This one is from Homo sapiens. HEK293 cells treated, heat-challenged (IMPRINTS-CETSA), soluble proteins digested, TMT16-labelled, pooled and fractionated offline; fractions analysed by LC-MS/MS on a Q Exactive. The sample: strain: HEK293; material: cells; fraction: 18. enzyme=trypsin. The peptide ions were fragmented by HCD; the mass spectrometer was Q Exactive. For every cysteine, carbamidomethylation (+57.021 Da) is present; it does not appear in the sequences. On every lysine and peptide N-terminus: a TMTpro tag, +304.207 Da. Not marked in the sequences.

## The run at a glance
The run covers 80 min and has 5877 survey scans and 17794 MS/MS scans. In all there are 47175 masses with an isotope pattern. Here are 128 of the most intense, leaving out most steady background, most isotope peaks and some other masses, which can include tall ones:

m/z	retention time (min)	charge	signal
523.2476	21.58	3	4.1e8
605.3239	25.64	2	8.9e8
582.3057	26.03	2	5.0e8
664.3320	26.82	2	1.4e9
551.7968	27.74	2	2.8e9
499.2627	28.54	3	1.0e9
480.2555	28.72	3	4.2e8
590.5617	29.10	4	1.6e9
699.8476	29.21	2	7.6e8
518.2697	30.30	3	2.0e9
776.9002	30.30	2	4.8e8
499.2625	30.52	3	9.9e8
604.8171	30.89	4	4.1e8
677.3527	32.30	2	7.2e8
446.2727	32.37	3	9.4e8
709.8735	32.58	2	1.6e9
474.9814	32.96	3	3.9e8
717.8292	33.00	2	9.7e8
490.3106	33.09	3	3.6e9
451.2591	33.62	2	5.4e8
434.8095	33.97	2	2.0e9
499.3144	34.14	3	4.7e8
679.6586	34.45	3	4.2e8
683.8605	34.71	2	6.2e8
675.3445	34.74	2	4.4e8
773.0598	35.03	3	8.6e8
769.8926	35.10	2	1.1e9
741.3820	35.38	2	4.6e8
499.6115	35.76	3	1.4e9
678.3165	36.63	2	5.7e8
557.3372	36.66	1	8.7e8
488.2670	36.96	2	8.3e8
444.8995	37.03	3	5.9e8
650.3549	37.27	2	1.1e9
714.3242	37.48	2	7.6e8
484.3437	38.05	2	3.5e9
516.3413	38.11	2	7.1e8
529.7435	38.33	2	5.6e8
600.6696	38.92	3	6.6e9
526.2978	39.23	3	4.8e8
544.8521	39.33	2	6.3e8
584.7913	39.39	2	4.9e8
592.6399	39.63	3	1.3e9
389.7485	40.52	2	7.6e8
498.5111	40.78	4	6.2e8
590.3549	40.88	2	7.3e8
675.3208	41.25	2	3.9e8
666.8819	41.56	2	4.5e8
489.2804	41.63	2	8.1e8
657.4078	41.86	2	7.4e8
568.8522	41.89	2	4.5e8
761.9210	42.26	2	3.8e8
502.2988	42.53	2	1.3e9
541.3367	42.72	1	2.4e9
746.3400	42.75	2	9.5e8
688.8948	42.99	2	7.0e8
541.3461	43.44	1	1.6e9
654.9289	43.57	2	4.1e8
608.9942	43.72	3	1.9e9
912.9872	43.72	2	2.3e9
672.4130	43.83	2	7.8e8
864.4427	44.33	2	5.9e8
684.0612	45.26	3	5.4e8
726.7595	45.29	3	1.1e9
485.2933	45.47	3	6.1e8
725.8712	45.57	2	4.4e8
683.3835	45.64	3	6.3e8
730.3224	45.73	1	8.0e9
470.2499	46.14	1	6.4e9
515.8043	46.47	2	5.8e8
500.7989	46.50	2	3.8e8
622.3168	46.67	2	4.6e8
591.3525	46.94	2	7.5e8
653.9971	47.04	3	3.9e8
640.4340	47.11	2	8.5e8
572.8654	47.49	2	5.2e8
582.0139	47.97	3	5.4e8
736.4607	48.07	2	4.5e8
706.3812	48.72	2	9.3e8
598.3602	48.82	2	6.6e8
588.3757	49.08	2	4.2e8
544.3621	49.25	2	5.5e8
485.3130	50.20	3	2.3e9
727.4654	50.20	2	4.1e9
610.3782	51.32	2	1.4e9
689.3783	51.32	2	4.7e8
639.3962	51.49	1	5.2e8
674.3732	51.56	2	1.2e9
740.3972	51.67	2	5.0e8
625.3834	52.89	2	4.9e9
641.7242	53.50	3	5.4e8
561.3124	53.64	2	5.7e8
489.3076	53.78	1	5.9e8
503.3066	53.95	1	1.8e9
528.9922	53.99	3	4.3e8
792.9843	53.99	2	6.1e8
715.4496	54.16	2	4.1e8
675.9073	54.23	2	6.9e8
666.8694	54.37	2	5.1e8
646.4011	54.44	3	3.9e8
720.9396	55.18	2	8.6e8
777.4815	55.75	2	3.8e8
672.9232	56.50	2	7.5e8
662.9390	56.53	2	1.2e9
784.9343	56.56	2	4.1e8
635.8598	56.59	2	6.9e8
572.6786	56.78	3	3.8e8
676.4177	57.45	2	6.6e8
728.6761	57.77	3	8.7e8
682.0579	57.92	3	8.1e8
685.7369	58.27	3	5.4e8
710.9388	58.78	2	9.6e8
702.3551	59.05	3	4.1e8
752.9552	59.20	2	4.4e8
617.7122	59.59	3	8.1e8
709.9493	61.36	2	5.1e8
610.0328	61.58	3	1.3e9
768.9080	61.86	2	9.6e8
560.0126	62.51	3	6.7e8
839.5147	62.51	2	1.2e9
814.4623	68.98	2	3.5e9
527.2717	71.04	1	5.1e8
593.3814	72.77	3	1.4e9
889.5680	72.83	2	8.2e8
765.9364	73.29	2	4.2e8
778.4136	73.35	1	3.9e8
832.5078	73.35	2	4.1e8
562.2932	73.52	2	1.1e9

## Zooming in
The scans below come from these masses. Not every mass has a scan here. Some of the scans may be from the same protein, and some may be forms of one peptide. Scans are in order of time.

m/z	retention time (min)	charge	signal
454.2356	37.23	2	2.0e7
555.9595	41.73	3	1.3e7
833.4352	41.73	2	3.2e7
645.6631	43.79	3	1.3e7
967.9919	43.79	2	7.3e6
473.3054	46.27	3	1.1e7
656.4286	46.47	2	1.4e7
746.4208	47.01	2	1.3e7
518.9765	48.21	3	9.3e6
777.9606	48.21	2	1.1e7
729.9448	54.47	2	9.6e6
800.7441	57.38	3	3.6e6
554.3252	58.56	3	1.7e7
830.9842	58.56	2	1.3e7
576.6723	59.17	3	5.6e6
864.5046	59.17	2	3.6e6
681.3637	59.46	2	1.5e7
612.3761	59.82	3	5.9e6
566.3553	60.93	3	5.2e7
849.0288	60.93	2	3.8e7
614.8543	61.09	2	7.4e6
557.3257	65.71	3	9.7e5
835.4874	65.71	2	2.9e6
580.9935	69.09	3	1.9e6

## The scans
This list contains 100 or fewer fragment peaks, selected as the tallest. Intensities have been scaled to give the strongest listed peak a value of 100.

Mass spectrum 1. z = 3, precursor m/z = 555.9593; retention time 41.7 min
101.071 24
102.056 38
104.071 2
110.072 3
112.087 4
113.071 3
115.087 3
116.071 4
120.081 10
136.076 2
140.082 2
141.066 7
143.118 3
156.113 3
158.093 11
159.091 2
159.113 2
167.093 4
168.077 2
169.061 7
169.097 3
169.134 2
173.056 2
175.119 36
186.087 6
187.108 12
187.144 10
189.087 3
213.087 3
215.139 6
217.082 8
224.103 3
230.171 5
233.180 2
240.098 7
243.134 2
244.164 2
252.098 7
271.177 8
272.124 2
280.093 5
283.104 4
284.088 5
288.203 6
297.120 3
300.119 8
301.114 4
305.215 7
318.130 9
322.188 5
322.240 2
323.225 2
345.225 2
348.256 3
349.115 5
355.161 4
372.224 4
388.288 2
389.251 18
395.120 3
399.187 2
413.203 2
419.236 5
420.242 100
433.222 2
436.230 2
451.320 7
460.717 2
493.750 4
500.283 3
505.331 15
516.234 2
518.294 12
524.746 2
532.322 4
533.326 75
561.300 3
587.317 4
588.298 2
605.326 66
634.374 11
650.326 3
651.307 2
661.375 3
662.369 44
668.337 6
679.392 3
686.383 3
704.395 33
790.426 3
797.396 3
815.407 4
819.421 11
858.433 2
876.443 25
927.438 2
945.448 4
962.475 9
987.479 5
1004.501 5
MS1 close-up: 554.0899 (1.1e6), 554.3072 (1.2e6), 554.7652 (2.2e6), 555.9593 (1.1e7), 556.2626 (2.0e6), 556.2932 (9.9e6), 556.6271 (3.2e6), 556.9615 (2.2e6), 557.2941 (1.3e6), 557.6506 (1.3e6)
Fragment ions: [(101.07, "imm Q"), (102.06, "imm E"), (112.09, "imm R-NH3"), (158.09, "y1-NH3"), (159.11, "internal VS-CO"), (169.10, "internal VS-H2O"), (173.06, "internal GD"), (175.12, "y1"), (186.09, "internal QG"), (187.11, "internal VS"), (187.14, "internal TI-CO"), (189.09, "internal SE-CO"), (215.14, "internal TI"), (217.08, "internal SE"), (243.13, "internal LE"), (271.18, "y2-NH3"), (272.12, "internal GDV"), (288.20, "y2"), (300.12, "internal SET-H2O"), (301.11, "internal QGD"), (305.22, "cleaved tag"), (318.13, "internal SET"), (372.22, "y3-NH3"), (389.25, "y3"), (420.24, "b1"), (493.75, "y9-H2O²⁺"), (500.28, "y4-H2O"), (505.33, "a2"), (518.29, "y4"), (533.33, "b2"), (587.32, "y5-H2O"), (588.30, "y5-NH3"), (605.33, "y5"), (634.37, "a3"), (662.37, "b3"), (686.38, "y6-H2O"), (704.40, "y6"), (790.43, "b4"), (819.42, "y7"), (858.43, "y8-H2O"), (876.44, "y8"), (945.45, "b6-NH3"), (962.48, "b6"), (987.48, "y9-NH3"), (1004.50, "y9")]
Proposed peptide: DLEQGDVSETIR, secure
From: DNA ligase 3 (LIG3, P49916)

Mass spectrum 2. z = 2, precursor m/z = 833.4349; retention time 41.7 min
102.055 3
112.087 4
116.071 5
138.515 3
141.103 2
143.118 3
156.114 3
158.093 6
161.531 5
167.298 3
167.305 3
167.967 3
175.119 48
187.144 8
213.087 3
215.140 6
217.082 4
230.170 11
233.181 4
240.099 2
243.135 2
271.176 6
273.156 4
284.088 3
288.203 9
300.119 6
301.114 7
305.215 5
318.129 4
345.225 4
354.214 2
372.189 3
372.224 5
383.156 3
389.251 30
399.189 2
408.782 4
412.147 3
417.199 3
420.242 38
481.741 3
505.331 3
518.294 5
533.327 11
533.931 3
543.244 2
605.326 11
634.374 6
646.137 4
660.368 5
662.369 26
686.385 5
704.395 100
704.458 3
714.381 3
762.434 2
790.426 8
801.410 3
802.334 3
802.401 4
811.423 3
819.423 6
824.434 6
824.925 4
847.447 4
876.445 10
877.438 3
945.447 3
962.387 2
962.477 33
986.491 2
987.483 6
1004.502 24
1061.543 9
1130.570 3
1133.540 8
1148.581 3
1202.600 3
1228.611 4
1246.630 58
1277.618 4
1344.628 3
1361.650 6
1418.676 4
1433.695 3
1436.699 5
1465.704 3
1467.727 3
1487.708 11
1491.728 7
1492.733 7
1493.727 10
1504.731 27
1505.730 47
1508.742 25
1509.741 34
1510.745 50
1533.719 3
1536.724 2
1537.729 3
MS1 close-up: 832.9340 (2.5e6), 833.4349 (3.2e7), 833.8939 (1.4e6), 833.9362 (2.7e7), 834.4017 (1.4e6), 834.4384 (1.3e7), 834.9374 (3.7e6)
Same neutral mass as scan 1, at another charge and at about the same time. Recurring here: scan 1's y2, y3, y4, y5, y6, y7, y8 and y9.
Fragment ions: [(102.06, "imm E"), (112.09, "imm R-NH3"), (158.09, "y1-NH3"), (175.12, "y1"), (187.14, "internal TI-CO"), (215.14, "internal TI"), (217.08, "internal SE"), (243.14, "internal LE"), (271.18, "y2-NH3"), (288.20, "y2"), (300.12, "internal SET-H2O"), (301.11, "internal QGD"), (305.22, "cleaved tag"), (318.13, "internal SET"), (372.22, "y3-NH3"), (389.25, "y3"), (417.20, "internal VSET"), (420.24, "b1"), (505.33, "a2"), (518.29, "y4"), (533.33, "b2"), (605.33, "y5"), (634.37, "a3"), (662.37, "b3"), (686.39, "y6-H2O"), (704.40, "y6"), (762.43, "a4"), (790.43, "b4"), (801.41, "y7-H2O"), (802.40, "y7-NH3"), (819.42, "y7"), (824.43, "parent-H2O²⁺"), (824.93, "parent-NH3²⁺"), (847.45, "b5"), (876.45, "y8"), (945.45, "b6-NH3"), (962.48, "b6"), (986.49, "y9-H2O"), (987.48, "y9-NH3"), (1004.50, "y9"), (1061.54, "b7"), (1130.57, "b8-H2O"), (1133.54, "y10"), (1148.58, "b8"), (1228.61, "y11-H2O"), (1246.63, "y11"), (1277.62, "b9"), (1361.65, "b10-NH3")]
Proposed peptide: DLEQGDVSETIR, secure
From: DNA ligase 3 (LIG3, P49916)

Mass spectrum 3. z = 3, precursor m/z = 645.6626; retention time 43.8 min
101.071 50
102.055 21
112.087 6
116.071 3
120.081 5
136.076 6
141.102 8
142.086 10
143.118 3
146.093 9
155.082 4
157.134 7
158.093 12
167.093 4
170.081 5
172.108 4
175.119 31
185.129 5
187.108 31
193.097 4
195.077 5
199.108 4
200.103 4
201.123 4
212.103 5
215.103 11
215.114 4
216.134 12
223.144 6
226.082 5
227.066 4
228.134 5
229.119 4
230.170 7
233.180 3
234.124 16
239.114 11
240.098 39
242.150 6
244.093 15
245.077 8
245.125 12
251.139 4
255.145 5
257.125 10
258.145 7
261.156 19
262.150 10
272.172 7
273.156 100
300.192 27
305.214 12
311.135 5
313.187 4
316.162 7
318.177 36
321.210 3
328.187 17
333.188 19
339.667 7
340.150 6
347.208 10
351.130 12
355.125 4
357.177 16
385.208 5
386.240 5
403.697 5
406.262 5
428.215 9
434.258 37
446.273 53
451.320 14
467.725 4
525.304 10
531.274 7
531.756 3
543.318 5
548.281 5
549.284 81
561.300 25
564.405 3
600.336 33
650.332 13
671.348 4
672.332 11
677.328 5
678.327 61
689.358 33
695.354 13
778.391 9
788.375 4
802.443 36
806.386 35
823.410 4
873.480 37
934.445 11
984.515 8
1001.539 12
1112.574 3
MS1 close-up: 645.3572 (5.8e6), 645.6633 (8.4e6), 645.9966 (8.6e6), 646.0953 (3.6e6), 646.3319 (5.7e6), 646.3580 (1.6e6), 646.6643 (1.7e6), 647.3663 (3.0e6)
Fragment ions: [(101.07, "imm Q"), (102.06, "imm E"), (112.09, "imm R-NH3"), (157.13, "internal AL-CO"), (158.09, "y1-NH3"), (172.11, "internal QA-CO"), (175.12, "y1"), (185.13, "internal AL"), (200.10, "internal QA"), (201.12, "internal DI-CO"), (227.07, "internal DE-H2O"), (229.12, "internal DI"), (242.15, "internal LQ"), (244.09, "internal QD"), (245.08, "internal DE"), (245.13, "y2-NH3"), (257.13, "internal QQ"), (262.15, "y2"), (305.21, "cleaved tag"), (313.19, "internal QAL"), (316.16, "y3-NH3"), (333.19, "y3"), (357.18, "internal LQD"), (406.26, "a1"), (428.22, "internal ALQD"), (434.26, "b1"), (446.27, "y4"), (531.27, "b2-H2O"), (549.28, "b2"), (561.30, "y5"), (650.33, "a3"), (671.35, "y6-H2O"), (672.33, "y6-NH3"), (678.33, "b3"), (689.36, "y6"), (778.39, "a4"), (788.38, "b4-H2O"), (802.44, "y7"), (806.39, "b4"), (873.48, "y8"), (934.45, "b5"), (984.52, "y9-NH3"), (1001.54, "y9"), (1112.57, "y10-NH3")]
Proposed peptide: EDEQQQALQDIASR, secure
From: DNA ligase 3 (LIG3, P49916)

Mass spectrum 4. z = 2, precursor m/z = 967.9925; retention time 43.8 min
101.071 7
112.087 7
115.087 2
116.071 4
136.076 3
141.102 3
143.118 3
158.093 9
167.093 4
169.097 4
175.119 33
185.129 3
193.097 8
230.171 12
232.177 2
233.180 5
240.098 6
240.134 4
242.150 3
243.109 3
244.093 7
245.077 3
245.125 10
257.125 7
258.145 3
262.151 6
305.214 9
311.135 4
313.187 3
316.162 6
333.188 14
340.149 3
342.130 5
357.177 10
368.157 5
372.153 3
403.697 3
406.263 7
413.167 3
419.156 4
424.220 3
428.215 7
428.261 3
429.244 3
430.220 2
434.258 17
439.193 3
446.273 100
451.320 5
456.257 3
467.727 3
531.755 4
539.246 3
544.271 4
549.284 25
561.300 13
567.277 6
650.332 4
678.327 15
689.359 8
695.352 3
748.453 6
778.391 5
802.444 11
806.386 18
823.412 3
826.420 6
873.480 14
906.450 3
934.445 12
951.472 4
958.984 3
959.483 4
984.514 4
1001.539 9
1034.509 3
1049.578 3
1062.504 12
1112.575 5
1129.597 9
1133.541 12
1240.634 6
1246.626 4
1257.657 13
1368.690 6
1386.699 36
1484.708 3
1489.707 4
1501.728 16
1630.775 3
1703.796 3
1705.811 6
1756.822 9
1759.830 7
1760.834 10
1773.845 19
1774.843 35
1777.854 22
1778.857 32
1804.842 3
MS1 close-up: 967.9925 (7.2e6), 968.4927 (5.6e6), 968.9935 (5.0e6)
Same neutral mass as scan 3, at another charge and at about the same time. Recurring here: that scan's y2, y3, y4, y5, y6, y7, y8 and y9.
Fragment ions: [(101.07, "imm Q"), (112.09, "imm R-NH3"), (158.09, "y1-NH3"), (175.12, "y1"), (185.13, "internal AL"), (242.15, "internal LQ"), (244.09, "internal QD"), (245.08, "internal DE"), (245.13, "y2-NH3"), (257.13, "internal QQ"), (262.15, "y2"), (305.21, "cleaved tag"), (313.19, "internal QAL"), (316.16, "y3-NH3"), (333.19, "y3"), (357.18, "internal LQD"), (406.26, "a1"), (428.22, "internal ALQD"), (428.26, "y4-H2O"), (429.24, "y4-NH3"), (434.26, "b1"), (446.27, "y4"), (544.27, "y5-NH3"), (549.28, "b2"), (561.30, "y5"), (650.33, "a3"), (678.33, "b3"), (689.36, "y6"), (778.39, "a4"), (802.44, "y7"), (806.39, "b4"), (873.48, "y8"), (906.45, "a5"), (934.45, "b5"), (958.98, "parent-H2O²⁺"), (959.48, "parent-NH3²⁺"), (984.51, "y9-NH3"), (1001.54, "y9"), (1034.51, "a6"), (1062.50, "b6"), (1112.58, "y10-NH3"), (1129.60, "y10"), (1133.54, "b7"), (1240.63, "y11-NH3"), (1246.63, "b8"), (1257.66, "y11"), (1368.69, "y12-H2O"), (1386.70, "y12"), (1484.71, "y13-NH3"), (1489.71, "b10"), (1501.73, "y13")]
Proposed peptide: EDEQQQALQDIASR, secure
From: DNA ligase 3 (LIG3, P49916)

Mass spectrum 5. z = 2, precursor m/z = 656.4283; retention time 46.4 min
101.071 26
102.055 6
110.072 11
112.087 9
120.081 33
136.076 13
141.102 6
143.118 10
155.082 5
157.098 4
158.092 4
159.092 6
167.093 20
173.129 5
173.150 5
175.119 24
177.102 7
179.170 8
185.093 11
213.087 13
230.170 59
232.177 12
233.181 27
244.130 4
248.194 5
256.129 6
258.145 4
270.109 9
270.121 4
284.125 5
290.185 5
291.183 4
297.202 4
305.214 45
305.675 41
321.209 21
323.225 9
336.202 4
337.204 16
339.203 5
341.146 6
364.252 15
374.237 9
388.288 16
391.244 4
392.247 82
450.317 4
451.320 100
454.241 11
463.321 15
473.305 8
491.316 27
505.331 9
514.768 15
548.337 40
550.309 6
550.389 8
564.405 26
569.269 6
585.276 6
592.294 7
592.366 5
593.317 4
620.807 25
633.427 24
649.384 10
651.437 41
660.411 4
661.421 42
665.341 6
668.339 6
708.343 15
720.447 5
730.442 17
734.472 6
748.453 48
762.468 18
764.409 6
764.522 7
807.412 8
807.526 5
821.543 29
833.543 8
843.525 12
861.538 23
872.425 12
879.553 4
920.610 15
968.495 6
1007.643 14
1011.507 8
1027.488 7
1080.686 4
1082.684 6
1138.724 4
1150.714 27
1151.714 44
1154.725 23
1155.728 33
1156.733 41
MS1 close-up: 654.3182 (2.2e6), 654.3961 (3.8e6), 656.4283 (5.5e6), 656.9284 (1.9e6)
Fragment ions: [(258.15, "internal GLS"), (305.21, "cleaved tag"), (364.25, "a1"), (392.25, "b1"), (451.32, "y1"), (463.32, "a2"), (473.31, "b2-H2O"), (491.32, "b2"), (548.34, "b3"), (564.41, "y2"), (633.43, "y3-H2O"), (651.44, "y3"), (661.42, "b4"), (730.44, "b5-H2O"), (748.45, "b5"), (764.52, "y4"), (821.54, "y5"), (833.54, "a6"), (843.53, "b6-H2O"), (861.54, "b6"), (920.61, "y6")]
Proposed peptide: SVGLSIK, secure
From: C1GALT1-specific chaperone 1 (C1GALT1C1, Q96EU7)

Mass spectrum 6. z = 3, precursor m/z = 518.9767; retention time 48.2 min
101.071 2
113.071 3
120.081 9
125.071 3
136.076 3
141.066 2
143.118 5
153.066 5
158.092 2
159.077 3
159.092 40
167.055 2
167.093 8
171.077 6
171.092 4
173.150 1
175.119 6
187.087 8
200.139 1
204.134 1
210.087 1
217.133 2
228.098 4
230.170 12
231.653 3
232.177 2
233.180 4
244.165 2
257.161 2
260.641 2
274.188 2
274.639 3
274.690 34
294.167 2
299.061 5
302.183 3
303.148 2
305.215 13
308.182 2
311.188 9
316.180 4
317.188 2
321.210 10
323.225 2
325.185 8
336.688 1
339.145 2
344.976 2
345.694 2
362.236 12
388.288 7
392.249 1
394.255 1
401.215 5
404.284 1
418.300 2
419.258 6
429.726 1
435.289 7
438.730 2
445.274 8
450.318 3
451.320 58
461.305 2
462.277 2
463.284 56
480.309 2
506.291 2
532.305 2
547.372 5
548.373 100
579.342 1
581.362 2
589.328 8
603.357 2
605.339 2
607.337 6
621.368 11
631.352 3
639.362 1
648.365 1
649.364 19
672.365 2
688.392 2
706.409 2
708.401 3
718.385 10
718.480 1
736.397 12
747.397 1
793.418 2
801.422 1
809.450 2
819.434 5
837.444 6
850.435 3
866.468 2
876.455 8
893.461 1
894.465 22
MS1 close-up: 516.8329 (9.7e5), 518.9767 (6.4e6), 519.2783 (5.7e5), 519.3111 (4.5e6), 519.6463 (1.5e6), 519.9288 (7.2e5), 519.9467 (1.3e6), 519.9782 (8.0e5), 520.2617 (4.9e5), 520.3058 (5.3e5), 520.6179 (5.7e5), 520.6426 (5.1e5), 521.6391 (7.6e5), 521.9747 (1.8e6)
Fragment ions: [(141.07, "internal TG-H2O"), (159.08, "internal TG"), (159.09, "imm W"), (274.69, "y2²⁺"), (305.22, "cleaved tag"), (362.24, "b1"), (435.29, "a2"), (445.27, "b2-H2O"), (451.32, "y1"), (463.28, "b2"), (548.37, "y2"), (621.37, "a3"), (631.35, "b3-H2O"), (649.36, "b3"), (708.40, "a4"), (718.39, "b4-H2O"), (718.48, "y4"), (736.40, "b4"), (809.45, "a5"), (819.43, "b5-H2O"), (837.44, "b5"), (866.47, "a6"), (876.46, "b6-H2O"), (894.47, "b6")]
Proposed peptide: GTWSTGLPK, secure
From: Polyglutamine-binding protein 1 (PQBP1, O60828)

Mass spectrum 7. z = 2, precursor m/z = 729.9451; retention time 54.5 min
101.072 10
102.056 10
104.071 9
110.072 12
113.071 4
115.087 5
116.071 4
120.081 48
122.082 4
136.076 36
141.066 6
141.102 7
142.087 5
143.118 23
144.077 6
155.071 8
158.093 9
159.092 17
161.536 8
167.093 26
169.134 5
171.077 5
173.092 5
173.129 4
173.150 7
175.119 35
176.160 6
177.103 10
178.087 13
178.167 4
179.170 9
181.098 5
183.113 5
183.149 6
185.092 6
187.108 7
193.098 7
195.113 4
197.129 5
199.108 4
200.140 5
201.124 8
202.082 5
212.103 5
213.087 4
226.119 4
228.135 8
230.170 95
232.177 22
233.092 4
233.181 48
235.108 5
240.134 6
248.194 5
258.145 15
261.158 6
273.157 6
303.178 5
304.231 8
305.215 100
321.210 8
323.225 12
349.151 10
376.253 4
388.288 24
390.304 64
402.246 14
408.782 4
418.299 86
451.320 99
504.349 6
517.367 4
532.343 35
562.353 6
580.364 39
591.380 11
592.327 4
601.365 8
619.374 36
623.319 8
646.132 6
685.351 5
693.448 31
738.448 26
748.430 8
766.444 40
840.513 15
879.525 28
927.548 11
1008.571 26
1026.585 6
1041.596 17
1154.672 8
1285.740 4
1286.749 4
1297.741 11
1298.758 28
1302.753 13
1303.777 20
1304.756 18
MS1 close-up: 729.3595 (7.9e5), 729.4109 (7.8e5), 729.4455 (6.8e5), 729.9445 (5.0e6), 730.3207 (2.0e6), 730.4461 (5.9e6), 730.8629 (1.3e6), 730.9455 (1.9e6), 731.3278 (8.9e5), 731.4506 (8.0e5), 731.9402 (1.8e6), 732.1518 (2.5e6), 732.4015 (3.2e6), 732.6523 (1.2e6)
Fragment ions: [(102.06, "imm E"), (120.08, "imm F"), (305.22, "cleaved tag"), (349.15, "internal NSF"), (390.30, "a1"), (418.30, "b1"), (451.32, "y1"), (504.35, "a2"), (532.34, "b2"), (562.35, "y2-H2O"), (580.36, "y2"), (591.38, "a3"), (601.37, "b3-H2O"), (619.37, "b3"), (693.45, "y3"), (738.45, "a4"), (748.43, "b4-H2O"), (766.44, "b4"), (840.51, "y4"), (879.53, "b5"), (927.55, "y5"), (1008.57, "b6"), (1041.60, "y6")]
Proposed peptide: INSFLEK, secure
From: S1 RNA-binding domain-containing protein 1 (SRBD1, Q8N5C6)

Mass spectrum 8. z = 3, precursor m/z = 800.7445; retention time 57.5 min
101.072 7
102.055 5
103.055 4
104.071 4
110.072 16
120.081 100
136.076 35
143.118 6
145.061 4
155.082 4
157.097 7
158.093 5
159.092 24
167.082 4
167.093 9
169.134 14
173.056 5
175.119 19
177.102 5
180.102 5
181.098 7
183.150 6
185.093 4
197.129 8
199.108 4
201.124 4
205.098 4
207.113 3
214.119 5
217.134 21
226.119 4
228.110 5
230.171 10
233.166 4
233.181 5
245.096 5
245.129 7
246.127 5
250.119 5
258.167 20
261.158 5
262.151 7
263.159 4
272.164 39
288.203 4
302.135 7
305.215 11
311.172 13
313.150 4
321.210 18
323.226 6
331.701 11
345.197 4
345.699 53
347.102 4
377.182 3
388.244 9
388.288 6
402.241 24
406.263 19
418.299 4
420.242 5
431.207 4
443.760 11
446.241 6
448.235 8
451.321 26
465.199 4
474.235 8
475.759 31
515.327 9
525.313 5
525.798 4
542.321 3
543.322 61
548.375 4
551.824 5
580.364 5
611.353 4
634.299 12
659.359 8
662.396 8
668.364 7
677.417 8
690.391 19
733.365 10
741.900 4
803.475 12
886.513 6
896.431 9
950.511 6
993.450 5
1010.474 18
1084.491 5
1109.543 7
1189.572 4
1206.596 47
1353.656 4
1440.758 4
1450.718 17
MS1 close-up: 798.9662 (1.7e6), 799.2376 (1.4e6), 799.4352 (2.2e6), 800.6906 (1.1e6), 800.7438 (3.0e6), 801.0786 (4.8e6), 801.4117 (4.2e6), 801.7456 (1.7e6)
Fragment ions: [(102.06, "imm E"), (110.07, "imm H"), (120.08, "imm F"), (136.08, "imm Y"), (157.10, "internal VG"), (158.09, "y1-NH3"), (169.13, "internal PV-CO"), (175.12, "y1"), (197.13, "internal PV"), (214.12, "internal VN"), (217.13, "internal PF-CO"), (233.17, "internal FL-CO"), (245.10, "internal M[Oxidation]P"), (245.13, "internal PF"), (261.16, "internal FL"), (263.16, "b2-H2O²⁺"), (272.16, "b2²⁺"), (288.20, "y2"), (305.22, "cleaved tag"), (311.17, "internal PVN"), (345.70, "b3²⁺"), (347.10, "internal GEC"), (377.18, "internal VNY"), (402.24, "b4²⁺"), (406.26, "b1"), (431.21, "y3-NH3"), (448.24, "y3"), (474.24, "internal PVNY"), (475.76, "b5²⁺"), (515.33, "a2"), (525.31, "b2-H2O"), (543.32, "b2"), (634.30, "y5"), (662.40, "a3"), (690.39, "b3"), (733.37, "y6"), (803.48, "b4"), (886.51, "b5-CH4SO"), (896.43, "y7"), (950.51, "b5"), (993.45, "y8-NH3"), (1010.47, "y8"), (1109.54, "y9"), (1189.57, "y10-NH3"), (1206.60, "y10"), (1353.66, "y11"), (1450.72, "y12")]
Proposed peptide: THFLM[Oxidation]PFPVNYVGECIR, secure
From: Presequence protease, mitochondrial (PITRM1, Q5JRX3)

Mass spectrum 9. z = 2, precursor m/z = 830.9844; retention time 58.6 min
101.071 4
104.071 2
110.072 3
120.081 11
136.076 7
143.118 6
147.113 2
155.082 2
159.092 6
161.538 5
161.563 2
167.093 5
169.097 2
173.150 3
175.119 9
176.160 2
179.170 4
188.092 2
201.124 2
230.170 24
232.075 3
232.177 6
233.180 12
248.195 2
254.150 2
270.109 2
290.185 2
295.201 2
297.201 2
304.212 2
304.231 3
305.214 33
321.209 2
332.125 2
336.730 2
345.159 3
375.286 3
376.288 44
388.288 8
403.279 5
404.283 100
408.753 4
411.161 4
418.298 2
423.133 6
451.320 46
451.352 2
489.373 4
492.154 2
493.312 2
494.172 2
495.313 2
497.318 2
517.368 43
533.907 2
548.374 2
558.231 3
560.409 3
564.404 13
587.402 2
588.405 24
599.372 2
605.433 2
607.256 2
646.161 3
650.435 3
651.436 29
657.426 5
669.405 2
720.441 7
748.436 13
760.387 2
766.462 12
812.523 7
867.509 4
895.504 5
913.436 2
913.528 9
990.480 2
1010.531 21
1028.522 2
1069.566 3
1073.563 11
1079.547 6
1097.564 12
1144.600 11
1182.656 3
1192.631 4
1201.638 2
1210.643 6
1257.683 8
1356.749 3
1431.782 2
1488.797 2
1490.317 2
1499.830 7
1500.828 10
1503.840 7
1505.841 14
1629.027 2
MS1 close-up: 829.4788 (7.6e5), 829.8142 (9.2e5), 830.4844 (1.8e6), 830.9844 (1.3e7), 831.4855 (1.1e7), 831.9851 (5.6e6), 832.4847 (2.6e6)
Fragment ions: [(120.08, "imm F"), (201.12, "internal SL"), (232.08, "internal AC"), (305.21, "cleaved tag"), (345.16, "internal IAC"), (376.29, "a1"), (404.28, "b1"), (423.13, "internal CFD"), (451.32, "y1"), (489.37, "a2"), (494.17, "internal ACFD"), (517.37, "b2"), (560.41, "a3"), (564.40, "y2"), (588.41, "b3"), (651.44, "y3"), (720.44, "a4"), (748.44, "b4"), (766.46, "y4"), (867.51, "a5"), (895.50, "b5"), (913.53, "y5"), (1010.53, "b6"), (1069.57, "a7"), (1073.56, "y6"), (1079.55, "b7-H2O"), (1097.56, "b7"), (1144.60, "y7"), (1182.66, "a8"), (1192.63, "b8-H2O"), (1210.64, "b8"), (1257.68, "y8")]
Proposed peptide: VIACFDSLK, secure
From: Muscleblind-like protein 1 (MBNL1, Q9NR56) (or a close relative)

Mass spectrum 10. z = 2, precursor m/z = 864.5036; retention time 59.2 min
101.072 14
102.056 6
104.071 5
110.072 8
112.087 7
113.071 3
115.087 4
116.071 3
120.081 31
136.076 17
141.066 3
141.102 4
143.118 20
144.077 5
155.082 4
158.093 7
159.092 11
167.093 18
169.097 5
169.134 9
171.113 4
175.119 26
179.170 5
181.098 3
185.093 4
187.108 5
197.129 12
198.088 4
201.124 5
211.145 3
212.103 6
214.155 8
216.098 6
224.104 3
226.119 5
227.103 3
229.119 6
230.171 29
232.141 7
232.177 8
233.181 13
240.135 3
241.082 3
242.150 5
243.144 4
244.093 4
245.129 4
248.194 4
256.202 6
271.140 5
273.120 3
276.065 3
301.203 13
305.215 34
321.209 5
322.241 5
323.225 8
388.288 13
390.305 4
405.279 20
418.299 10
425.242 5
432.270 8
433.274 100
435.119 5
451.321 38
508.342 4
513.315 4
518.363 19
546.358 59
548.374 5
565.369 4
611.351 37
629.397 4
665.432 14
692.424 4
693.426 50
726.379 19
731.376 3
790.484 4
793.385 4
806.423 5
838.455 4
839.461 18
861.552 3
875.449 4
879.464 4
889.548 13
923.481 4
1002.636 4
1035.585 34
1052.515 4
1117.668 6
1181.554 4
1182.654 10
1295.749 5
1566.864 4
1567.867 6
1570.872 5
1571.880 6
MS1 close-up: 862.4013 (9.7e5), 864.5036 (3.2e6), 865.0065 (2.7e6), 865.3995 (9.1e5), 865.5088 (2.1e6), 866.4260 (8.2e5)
Fragment ions: [(101.07, "imm Q"), (120.08, "imm F"), (169.13, "internal PV-CO"), (197.13, "internal PV"), (201.12, "internal LD-CO"), (229.12, "internal LD"), (245.13, "internal FP"), (276.07, "internal DC"), (305.22, "cleaved tag"), (405.28, "a1"), (425.24, "internal PVLD"), (433.27, "b1"), (451.32, "y1"), (518.36, "a2"), (546.36, "b2"), (611.35, "y2"), (665.43, "a3"), (693.43, "b3"), (726.38, "y3"), (790.48, "b4"), (839.46, "y4"), (861.55, "a5"), (889.55, "b5"), (1002.64, "b6"), (1035.59, "y6"), (1117.67, "b7"), (1182.65, "y7"), (1295.75, "y8")]
Proposed peptide: QIFPVLDCK, secure
From: ATP-dependent RNA helicase SUPV3L1, mitochondrial (SUPV3L1, Q8IYB8)

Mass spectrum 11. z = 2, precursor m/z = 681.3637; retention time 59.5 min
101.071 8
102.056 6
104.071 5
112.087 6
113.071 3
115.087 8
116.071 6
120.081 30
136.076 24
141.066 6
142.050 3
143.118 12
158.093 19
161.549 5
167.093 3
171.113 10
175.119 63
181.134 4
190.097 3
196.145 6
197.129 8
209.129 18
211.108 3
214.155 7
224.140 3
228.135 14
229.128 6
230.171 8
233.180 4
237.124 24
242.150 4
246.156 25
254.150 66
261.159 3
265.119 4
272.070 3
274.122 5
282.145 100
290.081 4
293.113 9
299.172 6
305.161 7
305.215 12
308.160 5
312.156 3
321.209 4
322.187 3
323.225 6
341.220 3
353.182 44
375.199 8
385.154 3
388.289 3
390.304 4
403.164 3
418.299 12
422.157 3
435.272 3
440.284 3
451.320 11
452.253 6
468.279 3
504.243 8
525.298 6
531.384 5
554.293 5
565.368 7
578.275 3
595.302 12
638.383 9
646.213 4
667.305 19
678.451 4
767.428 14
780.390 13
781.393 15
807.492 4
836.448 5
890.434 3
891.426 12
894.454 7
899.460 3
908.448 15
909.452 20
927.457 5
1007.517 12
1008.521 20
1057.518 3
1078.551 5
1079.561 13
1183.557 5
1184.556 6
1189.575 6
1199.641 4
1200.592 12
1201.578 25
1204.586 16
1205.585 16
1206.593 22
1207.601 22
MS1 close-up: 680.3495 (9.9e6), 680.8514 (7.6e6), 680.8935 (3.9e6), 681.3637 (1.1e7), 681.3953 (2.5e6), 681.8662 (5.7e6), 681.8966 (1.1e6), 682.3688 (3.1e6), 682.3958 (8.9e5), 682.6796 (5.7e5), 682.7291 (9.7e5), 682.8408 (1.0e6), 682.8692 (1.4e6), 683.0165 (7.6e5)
Fragment ions: [(102.06, "imm E"), (112.09, "imm R-NH3"), (120.08, "imm F"), (136.08, "imm Y"), (158.09, "y1-NH3"), (175.12, "y1"), (305.16, "y2-NH3"), (305.22, "cleaved tag"), (322.19, "y2"), (385.15, "internal LEC-H2O"), (403.16, "internal LEC"), (435.27, "y3"), (440.28, "a1"), (468.28, "b1"), (525.30, "b2"), (578.28, "y4-NH3"), (595.30, "y4"), (638.38, "b3"), (767.43, "b4"), (894.45, "y7"), (899.46, "a5"), (909.45, "b5-H2O"), (927.46, "b5")]
Proposed peptide: YGLECLFR, secure
From: La-related protein 1 (LARP1, Q6PKG0) (or a close relative)

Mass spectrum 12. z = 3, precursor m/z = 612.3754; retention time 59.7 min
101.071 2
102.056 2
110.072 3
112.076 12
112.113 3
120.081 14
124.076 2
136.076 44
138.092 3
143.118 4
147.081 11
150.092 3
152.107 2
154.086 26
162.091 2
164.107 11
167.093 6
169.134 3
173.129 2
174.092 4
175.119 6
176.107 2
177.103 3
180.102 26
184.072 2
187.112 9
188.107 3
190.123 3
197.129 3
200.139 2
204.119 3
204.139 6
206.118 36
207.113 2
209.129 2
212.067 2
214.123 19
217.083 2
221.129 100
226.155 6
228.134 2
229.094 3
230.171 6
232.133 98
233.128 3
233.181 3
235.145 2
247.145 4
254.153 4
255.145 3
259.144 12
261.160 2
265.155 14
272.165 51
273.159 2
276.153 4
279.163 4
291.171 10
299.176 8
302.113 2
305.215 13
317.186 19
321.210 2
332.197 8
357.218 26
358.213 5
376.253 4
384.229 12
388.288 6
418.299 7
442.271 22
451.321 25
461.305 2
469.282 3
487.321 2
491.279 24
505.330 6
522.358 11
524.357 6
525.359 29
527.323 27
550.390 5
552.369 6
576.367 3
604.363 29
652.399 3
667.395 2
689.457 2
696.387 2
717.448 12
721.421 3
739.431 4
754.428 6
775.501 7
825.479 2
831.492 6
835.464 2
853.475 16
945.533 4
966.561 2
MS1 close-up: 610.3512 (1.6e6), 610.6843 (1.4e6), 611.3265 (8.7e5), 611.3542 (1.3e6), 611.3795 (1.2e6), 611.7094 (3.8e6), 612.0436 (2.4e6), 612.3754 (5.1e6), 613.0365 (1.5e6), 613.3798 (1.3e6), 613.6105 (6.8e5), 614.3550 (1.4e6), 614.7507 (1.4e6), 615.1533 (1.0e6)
Fragment ions: -
Proposed peptide: unknown

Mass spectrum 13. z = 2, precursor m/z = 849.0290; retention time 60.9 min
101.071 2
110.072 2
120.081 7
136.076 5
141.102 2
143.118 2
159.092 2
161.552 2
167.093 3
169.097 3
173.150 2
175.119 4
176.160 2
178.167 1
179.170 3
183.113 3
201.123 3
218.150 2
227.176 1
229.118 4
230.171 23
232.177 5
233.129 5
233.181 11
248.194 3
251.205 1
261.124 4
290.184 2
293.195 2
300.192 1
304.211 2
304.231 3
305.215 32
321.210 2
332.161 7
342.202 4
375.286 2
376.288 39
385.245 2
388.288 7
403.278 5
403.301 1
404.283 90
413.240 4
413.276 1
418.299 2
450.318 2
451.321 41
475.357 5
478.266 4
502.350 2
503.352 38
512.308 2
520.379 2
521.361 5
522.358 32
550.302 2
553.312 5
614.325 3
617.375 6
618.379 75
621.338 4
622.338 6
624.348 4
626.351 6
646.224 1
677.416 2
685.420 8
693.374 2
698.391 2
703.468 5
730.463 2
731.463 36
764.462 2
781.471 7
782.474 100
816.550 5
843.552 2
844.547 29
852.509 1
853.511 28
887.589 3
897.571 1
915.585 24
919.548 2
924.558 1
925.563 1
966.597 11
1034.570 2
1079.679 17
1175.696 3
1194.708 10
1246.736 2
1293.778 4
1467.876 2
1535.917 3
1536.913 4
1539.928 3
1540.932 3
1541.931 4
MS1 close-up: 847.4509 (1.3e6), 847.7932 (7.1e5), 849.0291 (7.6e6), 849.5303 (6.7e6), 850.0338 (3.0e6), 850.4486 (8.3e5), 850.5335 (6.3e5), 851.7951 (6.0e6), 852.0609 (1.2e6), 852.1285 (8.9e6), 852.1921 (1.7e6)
Fragment ions: [(136.08, "imm Y"), (141.10, "internal AP-CO"), (169.10, "internal AP"), (201.12, "internal DL-CO"), (227.18, "internal LL"), (229.12, "internal DL"), (233.13, "internal PY-CO"), (261.12, "internal PY"), (305.22, "cleaved tag"), (332.16, "internal APY"), (342.20, "internal DLL"), (376.29, "a1"), (404.28, "b1"), (413.24, "internal DLLA"), (451.32, "y1"), (475.36, "a2"), (503.35, "b2"), (522.36, "y2"), (618.38, "b3"), (685.42, "y3"), (703.47, "a4"), (731.46, "b4"), (764.46, "y4-H2O"), (782.47, "y4"), (816.55, "a5"), (844.55, "b5"), (853.51, "y5"), (887.59, "a6"), (897.57, "b6-H2O"), (915.59, "b6"), (966.60, "y6"), (1079.68, "y7"), (1175.70, "b8"), (1194.71, "y8"), (1246.74, "b9"), (1293.78, "y9")]
Proposed peptide: VVDLLAPYAK, secure
From: ATP synthase F(1) complex subunit beta, mitochondrial (ATP5F1B, P06576)

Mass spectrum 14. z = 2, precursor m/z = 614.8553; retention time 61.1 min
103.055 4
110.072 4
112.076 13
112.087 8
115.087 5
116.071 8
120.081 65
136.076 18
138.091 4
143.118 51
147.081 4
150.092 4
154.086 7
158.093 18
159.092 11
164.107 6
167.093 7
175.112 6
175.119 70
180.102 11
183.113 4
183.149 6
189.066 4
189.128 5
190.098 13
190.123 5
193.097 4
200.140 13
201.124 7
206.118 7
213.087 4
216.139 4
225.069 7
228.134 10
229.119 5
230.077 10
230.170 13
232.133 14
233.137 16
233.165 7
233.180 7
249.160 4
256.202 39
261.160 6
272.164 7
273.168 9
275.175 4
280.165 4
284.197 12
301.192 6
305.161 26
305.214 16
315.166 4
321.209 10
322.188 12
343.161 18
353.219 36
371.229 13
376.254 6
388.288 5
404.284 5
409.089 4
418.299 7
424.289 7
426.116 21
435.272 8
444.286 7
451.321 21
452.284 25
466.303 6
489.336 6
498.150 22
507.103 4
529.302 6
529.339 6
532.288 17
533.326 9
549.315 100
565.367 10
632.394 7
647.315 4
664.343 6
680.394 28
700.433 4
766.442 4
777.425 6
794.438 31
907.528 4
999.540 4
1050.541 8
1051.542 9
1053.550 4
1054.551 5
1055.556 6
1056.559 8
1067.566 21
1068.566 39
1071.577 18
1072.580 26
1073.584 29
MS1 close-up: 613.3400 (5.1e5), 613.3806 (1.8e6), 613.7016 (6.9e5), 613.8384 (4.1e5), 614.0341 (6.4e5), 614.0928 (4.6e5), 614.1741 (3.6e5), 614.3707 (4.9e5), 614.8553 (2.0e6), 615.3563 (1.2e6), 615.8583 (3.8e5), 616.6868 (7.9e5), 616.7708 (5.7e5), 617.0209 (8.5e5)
Fragment ions: [(112.09, "imm R-NH3"), (120.08, "imm F"), (158.09, "y1-NH3"), (175.12, "y1"), (305.16, "y2-NH3"), (305.21, "cleaved tag"), (322.19, "y2"), (343.16, "internal IDN"), (424.29, "a1"), (435.27, "y3"), (452.28, "b1"), (532.29, "y4-NH3"), (549.32, "y4"), (565.37, "b2"), (647.32, "y5-NH3"), (664.34, "y5"), (680.39, "b3"), (766.44, "a4"), (777.43, "y6"), (794.44, "b4"), (907.53, "b5")]
Proposed peptide: FIDNIFR, secure
From: ATP synthase F(1) complex subunit beta, mitochondrial (ATP5F1B, P06576)

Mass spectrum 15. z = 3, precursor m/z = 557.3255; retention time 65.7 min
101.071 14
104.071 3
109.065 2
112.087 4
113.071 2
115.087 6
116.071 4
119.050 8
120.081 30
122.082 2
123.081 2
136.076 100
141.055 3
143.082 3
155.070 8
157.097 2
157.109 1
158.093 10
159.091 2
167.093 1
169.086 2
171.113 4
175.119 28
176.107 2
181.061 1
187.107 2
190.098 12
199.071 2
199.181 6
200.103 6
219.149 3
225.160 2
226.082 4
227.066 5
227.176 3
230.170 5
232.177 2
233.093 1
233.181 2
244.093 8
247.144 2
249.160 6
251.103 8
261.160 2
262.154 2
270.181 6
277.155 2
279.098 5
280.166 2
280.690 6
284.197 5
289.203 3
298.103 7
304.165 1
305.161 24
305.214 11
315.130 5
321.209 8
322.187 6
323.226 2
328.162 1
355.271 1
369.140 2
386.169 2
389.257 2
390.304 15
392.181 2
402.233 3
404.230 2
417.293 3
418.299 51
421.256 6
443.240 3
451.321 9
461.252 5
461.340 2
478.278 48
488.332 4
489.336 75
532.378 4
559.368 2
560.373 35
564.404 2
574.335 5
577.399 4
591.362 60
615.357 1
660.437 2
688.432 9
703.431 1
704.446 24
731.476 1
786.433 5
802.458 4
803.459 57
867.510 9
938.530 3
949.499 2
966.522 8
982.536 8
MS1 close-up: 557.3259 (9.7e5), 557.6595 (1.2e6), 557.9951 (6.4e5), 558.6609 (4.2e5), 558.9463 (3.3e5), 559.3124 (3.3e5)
Fragment ions: [(101.07, "imm Q"), (112.09, "imm R-NH3"), (115.09, "internal AA-CO"), (120.08, "imm F"), (136.08, "imm Y"), (143.08, "internal AA"), (157.10, "internal GV"), (157.11, "y1-H2O"), (158.09, "y1-NH3"), (171.11, "internal IG"), (175.12, "y1"), (199.18, "internal II-CO"), (200.10, "internal AQ"), (219.15, "internal VF-CO"), (227.18, "internal II"), (244.09, "internal QD"), (247.14, "internal VF"), (249.16, "internal YI-CO"), (251.10, "internal DY-CO"), (270.18, "internal IGV"), (277.16, "internal YI"), (279.10, "internal DY"), (284.20, "internal IIG"), (304.17, "internal GVF"), (305.16, "y2-NH3"), (305.21, "cleaved tag"), (315.13, "internal AQD"), (322.19, "y2"), (386.17, "internal AAQD"), (390.30, "a1"), (392.18, "internal DYI"), (404.23, "y3-NH3"), (418.30, "b1"), (421.26, "y3"), (461.25, "y4-NH3"), (461.34, "a2"), (478.28, "y4"), (489.34, "b2"), (532.38, "a3"), (560.37, "b3"), (574.34, "y5-NH3"), (591.36, "y5"), (660.44, "a4"), (688.43, "b4"), (704.45, "y6"), (786.43, "b5-NH3"), (803.46, "b5"), (867.51, "y7"), (938.53, "a6"), (949.50, "b6-NH3"), (966.52, "b6"), (982.54, "y8")]
Proposed peptide: IAAQDYIIGVFR, secure
From: Twinkle mtDNA helicase (TWNK, Q96RR1)

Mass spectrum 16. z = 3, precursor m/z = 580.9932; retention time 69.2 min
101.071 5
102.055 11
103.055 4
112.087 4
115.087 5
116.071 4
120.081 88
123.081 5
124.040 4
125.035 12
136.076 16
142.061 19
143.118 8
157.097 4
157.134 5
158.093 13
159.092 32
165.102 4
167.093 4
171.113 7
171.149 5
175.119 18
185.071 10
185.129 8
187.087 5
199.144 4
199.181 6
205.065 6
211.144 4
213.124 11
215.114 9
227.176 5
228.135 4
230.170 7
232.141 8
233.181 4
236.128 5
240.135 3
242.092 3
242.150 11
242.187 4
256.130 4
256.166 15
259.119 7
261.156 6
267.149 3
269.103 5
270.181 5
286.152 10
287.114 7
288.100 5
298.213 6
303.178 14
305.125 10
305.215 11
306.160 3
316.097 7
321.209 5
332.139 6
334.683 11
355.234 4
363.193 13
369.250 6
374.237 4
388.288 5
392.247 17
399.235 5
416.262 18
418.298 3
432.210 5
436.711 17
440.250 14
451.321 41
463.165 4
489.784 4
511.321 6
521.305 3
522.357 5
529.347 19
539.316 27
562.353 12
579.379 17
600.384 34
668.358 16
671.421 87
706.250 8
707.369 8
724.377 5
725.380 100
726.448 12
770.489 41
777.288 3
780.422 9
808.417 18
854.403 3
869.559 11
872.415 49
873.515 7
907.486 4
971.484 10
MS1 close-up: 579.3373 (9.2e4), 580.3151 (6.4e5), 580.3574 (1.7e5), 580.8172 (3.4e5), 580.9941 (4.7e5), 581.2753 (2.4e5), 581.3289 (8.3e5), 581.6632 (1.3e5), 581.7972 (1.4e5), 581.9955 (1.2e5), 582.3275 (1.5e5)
Fragment ions: [(102.06, "imm E"), (112.09, "imm R-NH3"), (120.08, "imm F"), (143.12, "internal VA-CO"), (157.13, "internal AL-CO"), (158.09, "y1-NH3"), (171.11, "internal VA"), (171.15, "internal VV-CO"), (175.12, "y1"), (185.13, "internal AL"), (199.14, "internal VV"), (199.18, "internal LL-CO"), (205.07, "internal GM[Oxidation]"), (215.11, "y2-NH3"), (227.18, "internal LL"), (232.14, "y2"), (242.15, "internal VAA"), (256.17, "internal AAL"), (270.18, "internal VVA"), (286.15, "y3-NH3"), (298.21, "internal ALL"), (303.18, "y3"), (305.22, "cleaved tag"), (355.23, "internal VAAL"), (369.25, "internal AALL"), (392.25, "b1"), (399.24, "y4-NH3"), (416.26, "y4"), (511.32, "a2"), (521.31, "b2-H2O"), (529.35, "y5"), (539.32, "b2"), (600.38, "y6"), (668.36, "b3"), (671.42, "y7"), (707.37, "b4-H2O"), (725.38, "b4"), (770.49, "y8"), (808.42, "b5-CH4SO"), (854.40, "b5-H2O"), (869.56, "y9"), (872.42, "b5"), (907.49, "b6-CH4SO"), (971.48, "b6")]
Proposed peptide: SFEGM[Oxidation]VVAALLAGR, secure
From: Trophoblast glycoprotein (TPBG, Q13641)

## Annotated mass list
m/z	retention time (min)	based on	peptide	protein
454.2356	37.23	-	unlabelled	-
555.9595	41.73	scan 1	DLEQGDVSETIR	LIG3
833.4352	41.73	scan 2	DLEQGDVSETIR	LIG3
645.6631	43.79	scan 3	EDEQQQALQDIASR	LIG3
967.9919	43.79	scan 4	EDEQQQALQDIASR	LIG3
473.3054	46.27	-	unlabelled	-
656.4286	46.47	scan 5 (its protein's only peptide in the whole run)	SVGLSIK	C1GALT1C1 (rests on one peptide)
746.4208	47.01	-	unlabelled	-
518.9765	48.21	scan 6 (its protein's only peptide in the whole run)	GTWSTGLPK	PQBP1 (rests on one peptide)
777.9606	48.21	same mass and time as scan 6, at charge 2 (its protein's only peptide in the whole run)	GTWSTGLPK	PQBP1 (rests on one peptide)
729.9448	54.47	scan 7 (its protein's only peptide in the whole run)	INSFLEK	SRBD1 (rests on one peptide)
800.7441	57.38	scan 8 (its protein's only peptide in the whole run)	THFLM[Oxidation]PFPVNYVGECIR	PITRM1 (rests on one peptide)
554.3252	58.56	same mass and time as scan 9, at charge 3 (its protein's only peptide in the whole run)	VIACFDSLK	MBNL1 (or a close relative) (rests on one peptide)
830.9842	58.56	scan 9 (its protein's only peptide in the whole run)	VIACFDSLK	MBNL1 (or a close relative) (rests on one peptide)
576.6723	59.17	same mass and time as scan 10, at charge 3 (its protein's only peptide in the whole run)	QIFPVLDCK	SUPV3L1 (rests on one peptide)
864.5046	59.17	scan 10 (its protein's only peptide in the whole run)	QIFPVLDCK	SUPV3L1 (rests on one peptide)
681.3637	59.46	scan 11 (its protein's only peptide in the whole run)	YGLECLFR	LARP1 (or a close relative) (rests on one peptide)
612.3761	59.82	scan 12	unlabelled	-
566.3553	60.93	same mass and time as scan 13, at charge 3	VVDLLAPYAK	ATP5F1B
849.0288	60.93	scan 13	VVDLLAPYAK	ATP5F1B
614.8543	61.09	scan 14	FIDNIFR	ATP5F1B
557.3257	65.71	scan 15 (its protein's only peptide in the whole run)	IAAQDYIIGVFR	TWNK (rests on one peptide)
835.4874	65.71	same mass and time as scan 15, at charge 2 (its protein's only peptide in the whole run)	IAAQDYIIGVFR	TWNK (rests on one peptide)
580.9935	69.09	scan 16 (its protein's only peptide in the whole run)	SFEGM[Oxidation]VVAALLAGR	TPBG (rests on one peptide)

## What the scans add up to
- Scans 1, 2, 3 and 4: 2 peptides of DNA ligase 3 (LIG3, P49916). These scans cover residues 344-355 and 390-403 of its 1009 residues.
- Scans 13 and 14: 2 peptides of ATP synthase F(1) complex subunit beta, mitochondrial (ATP5F1B, P06576). These scans cover residues 189-198 and 304-310 of its 529 residues.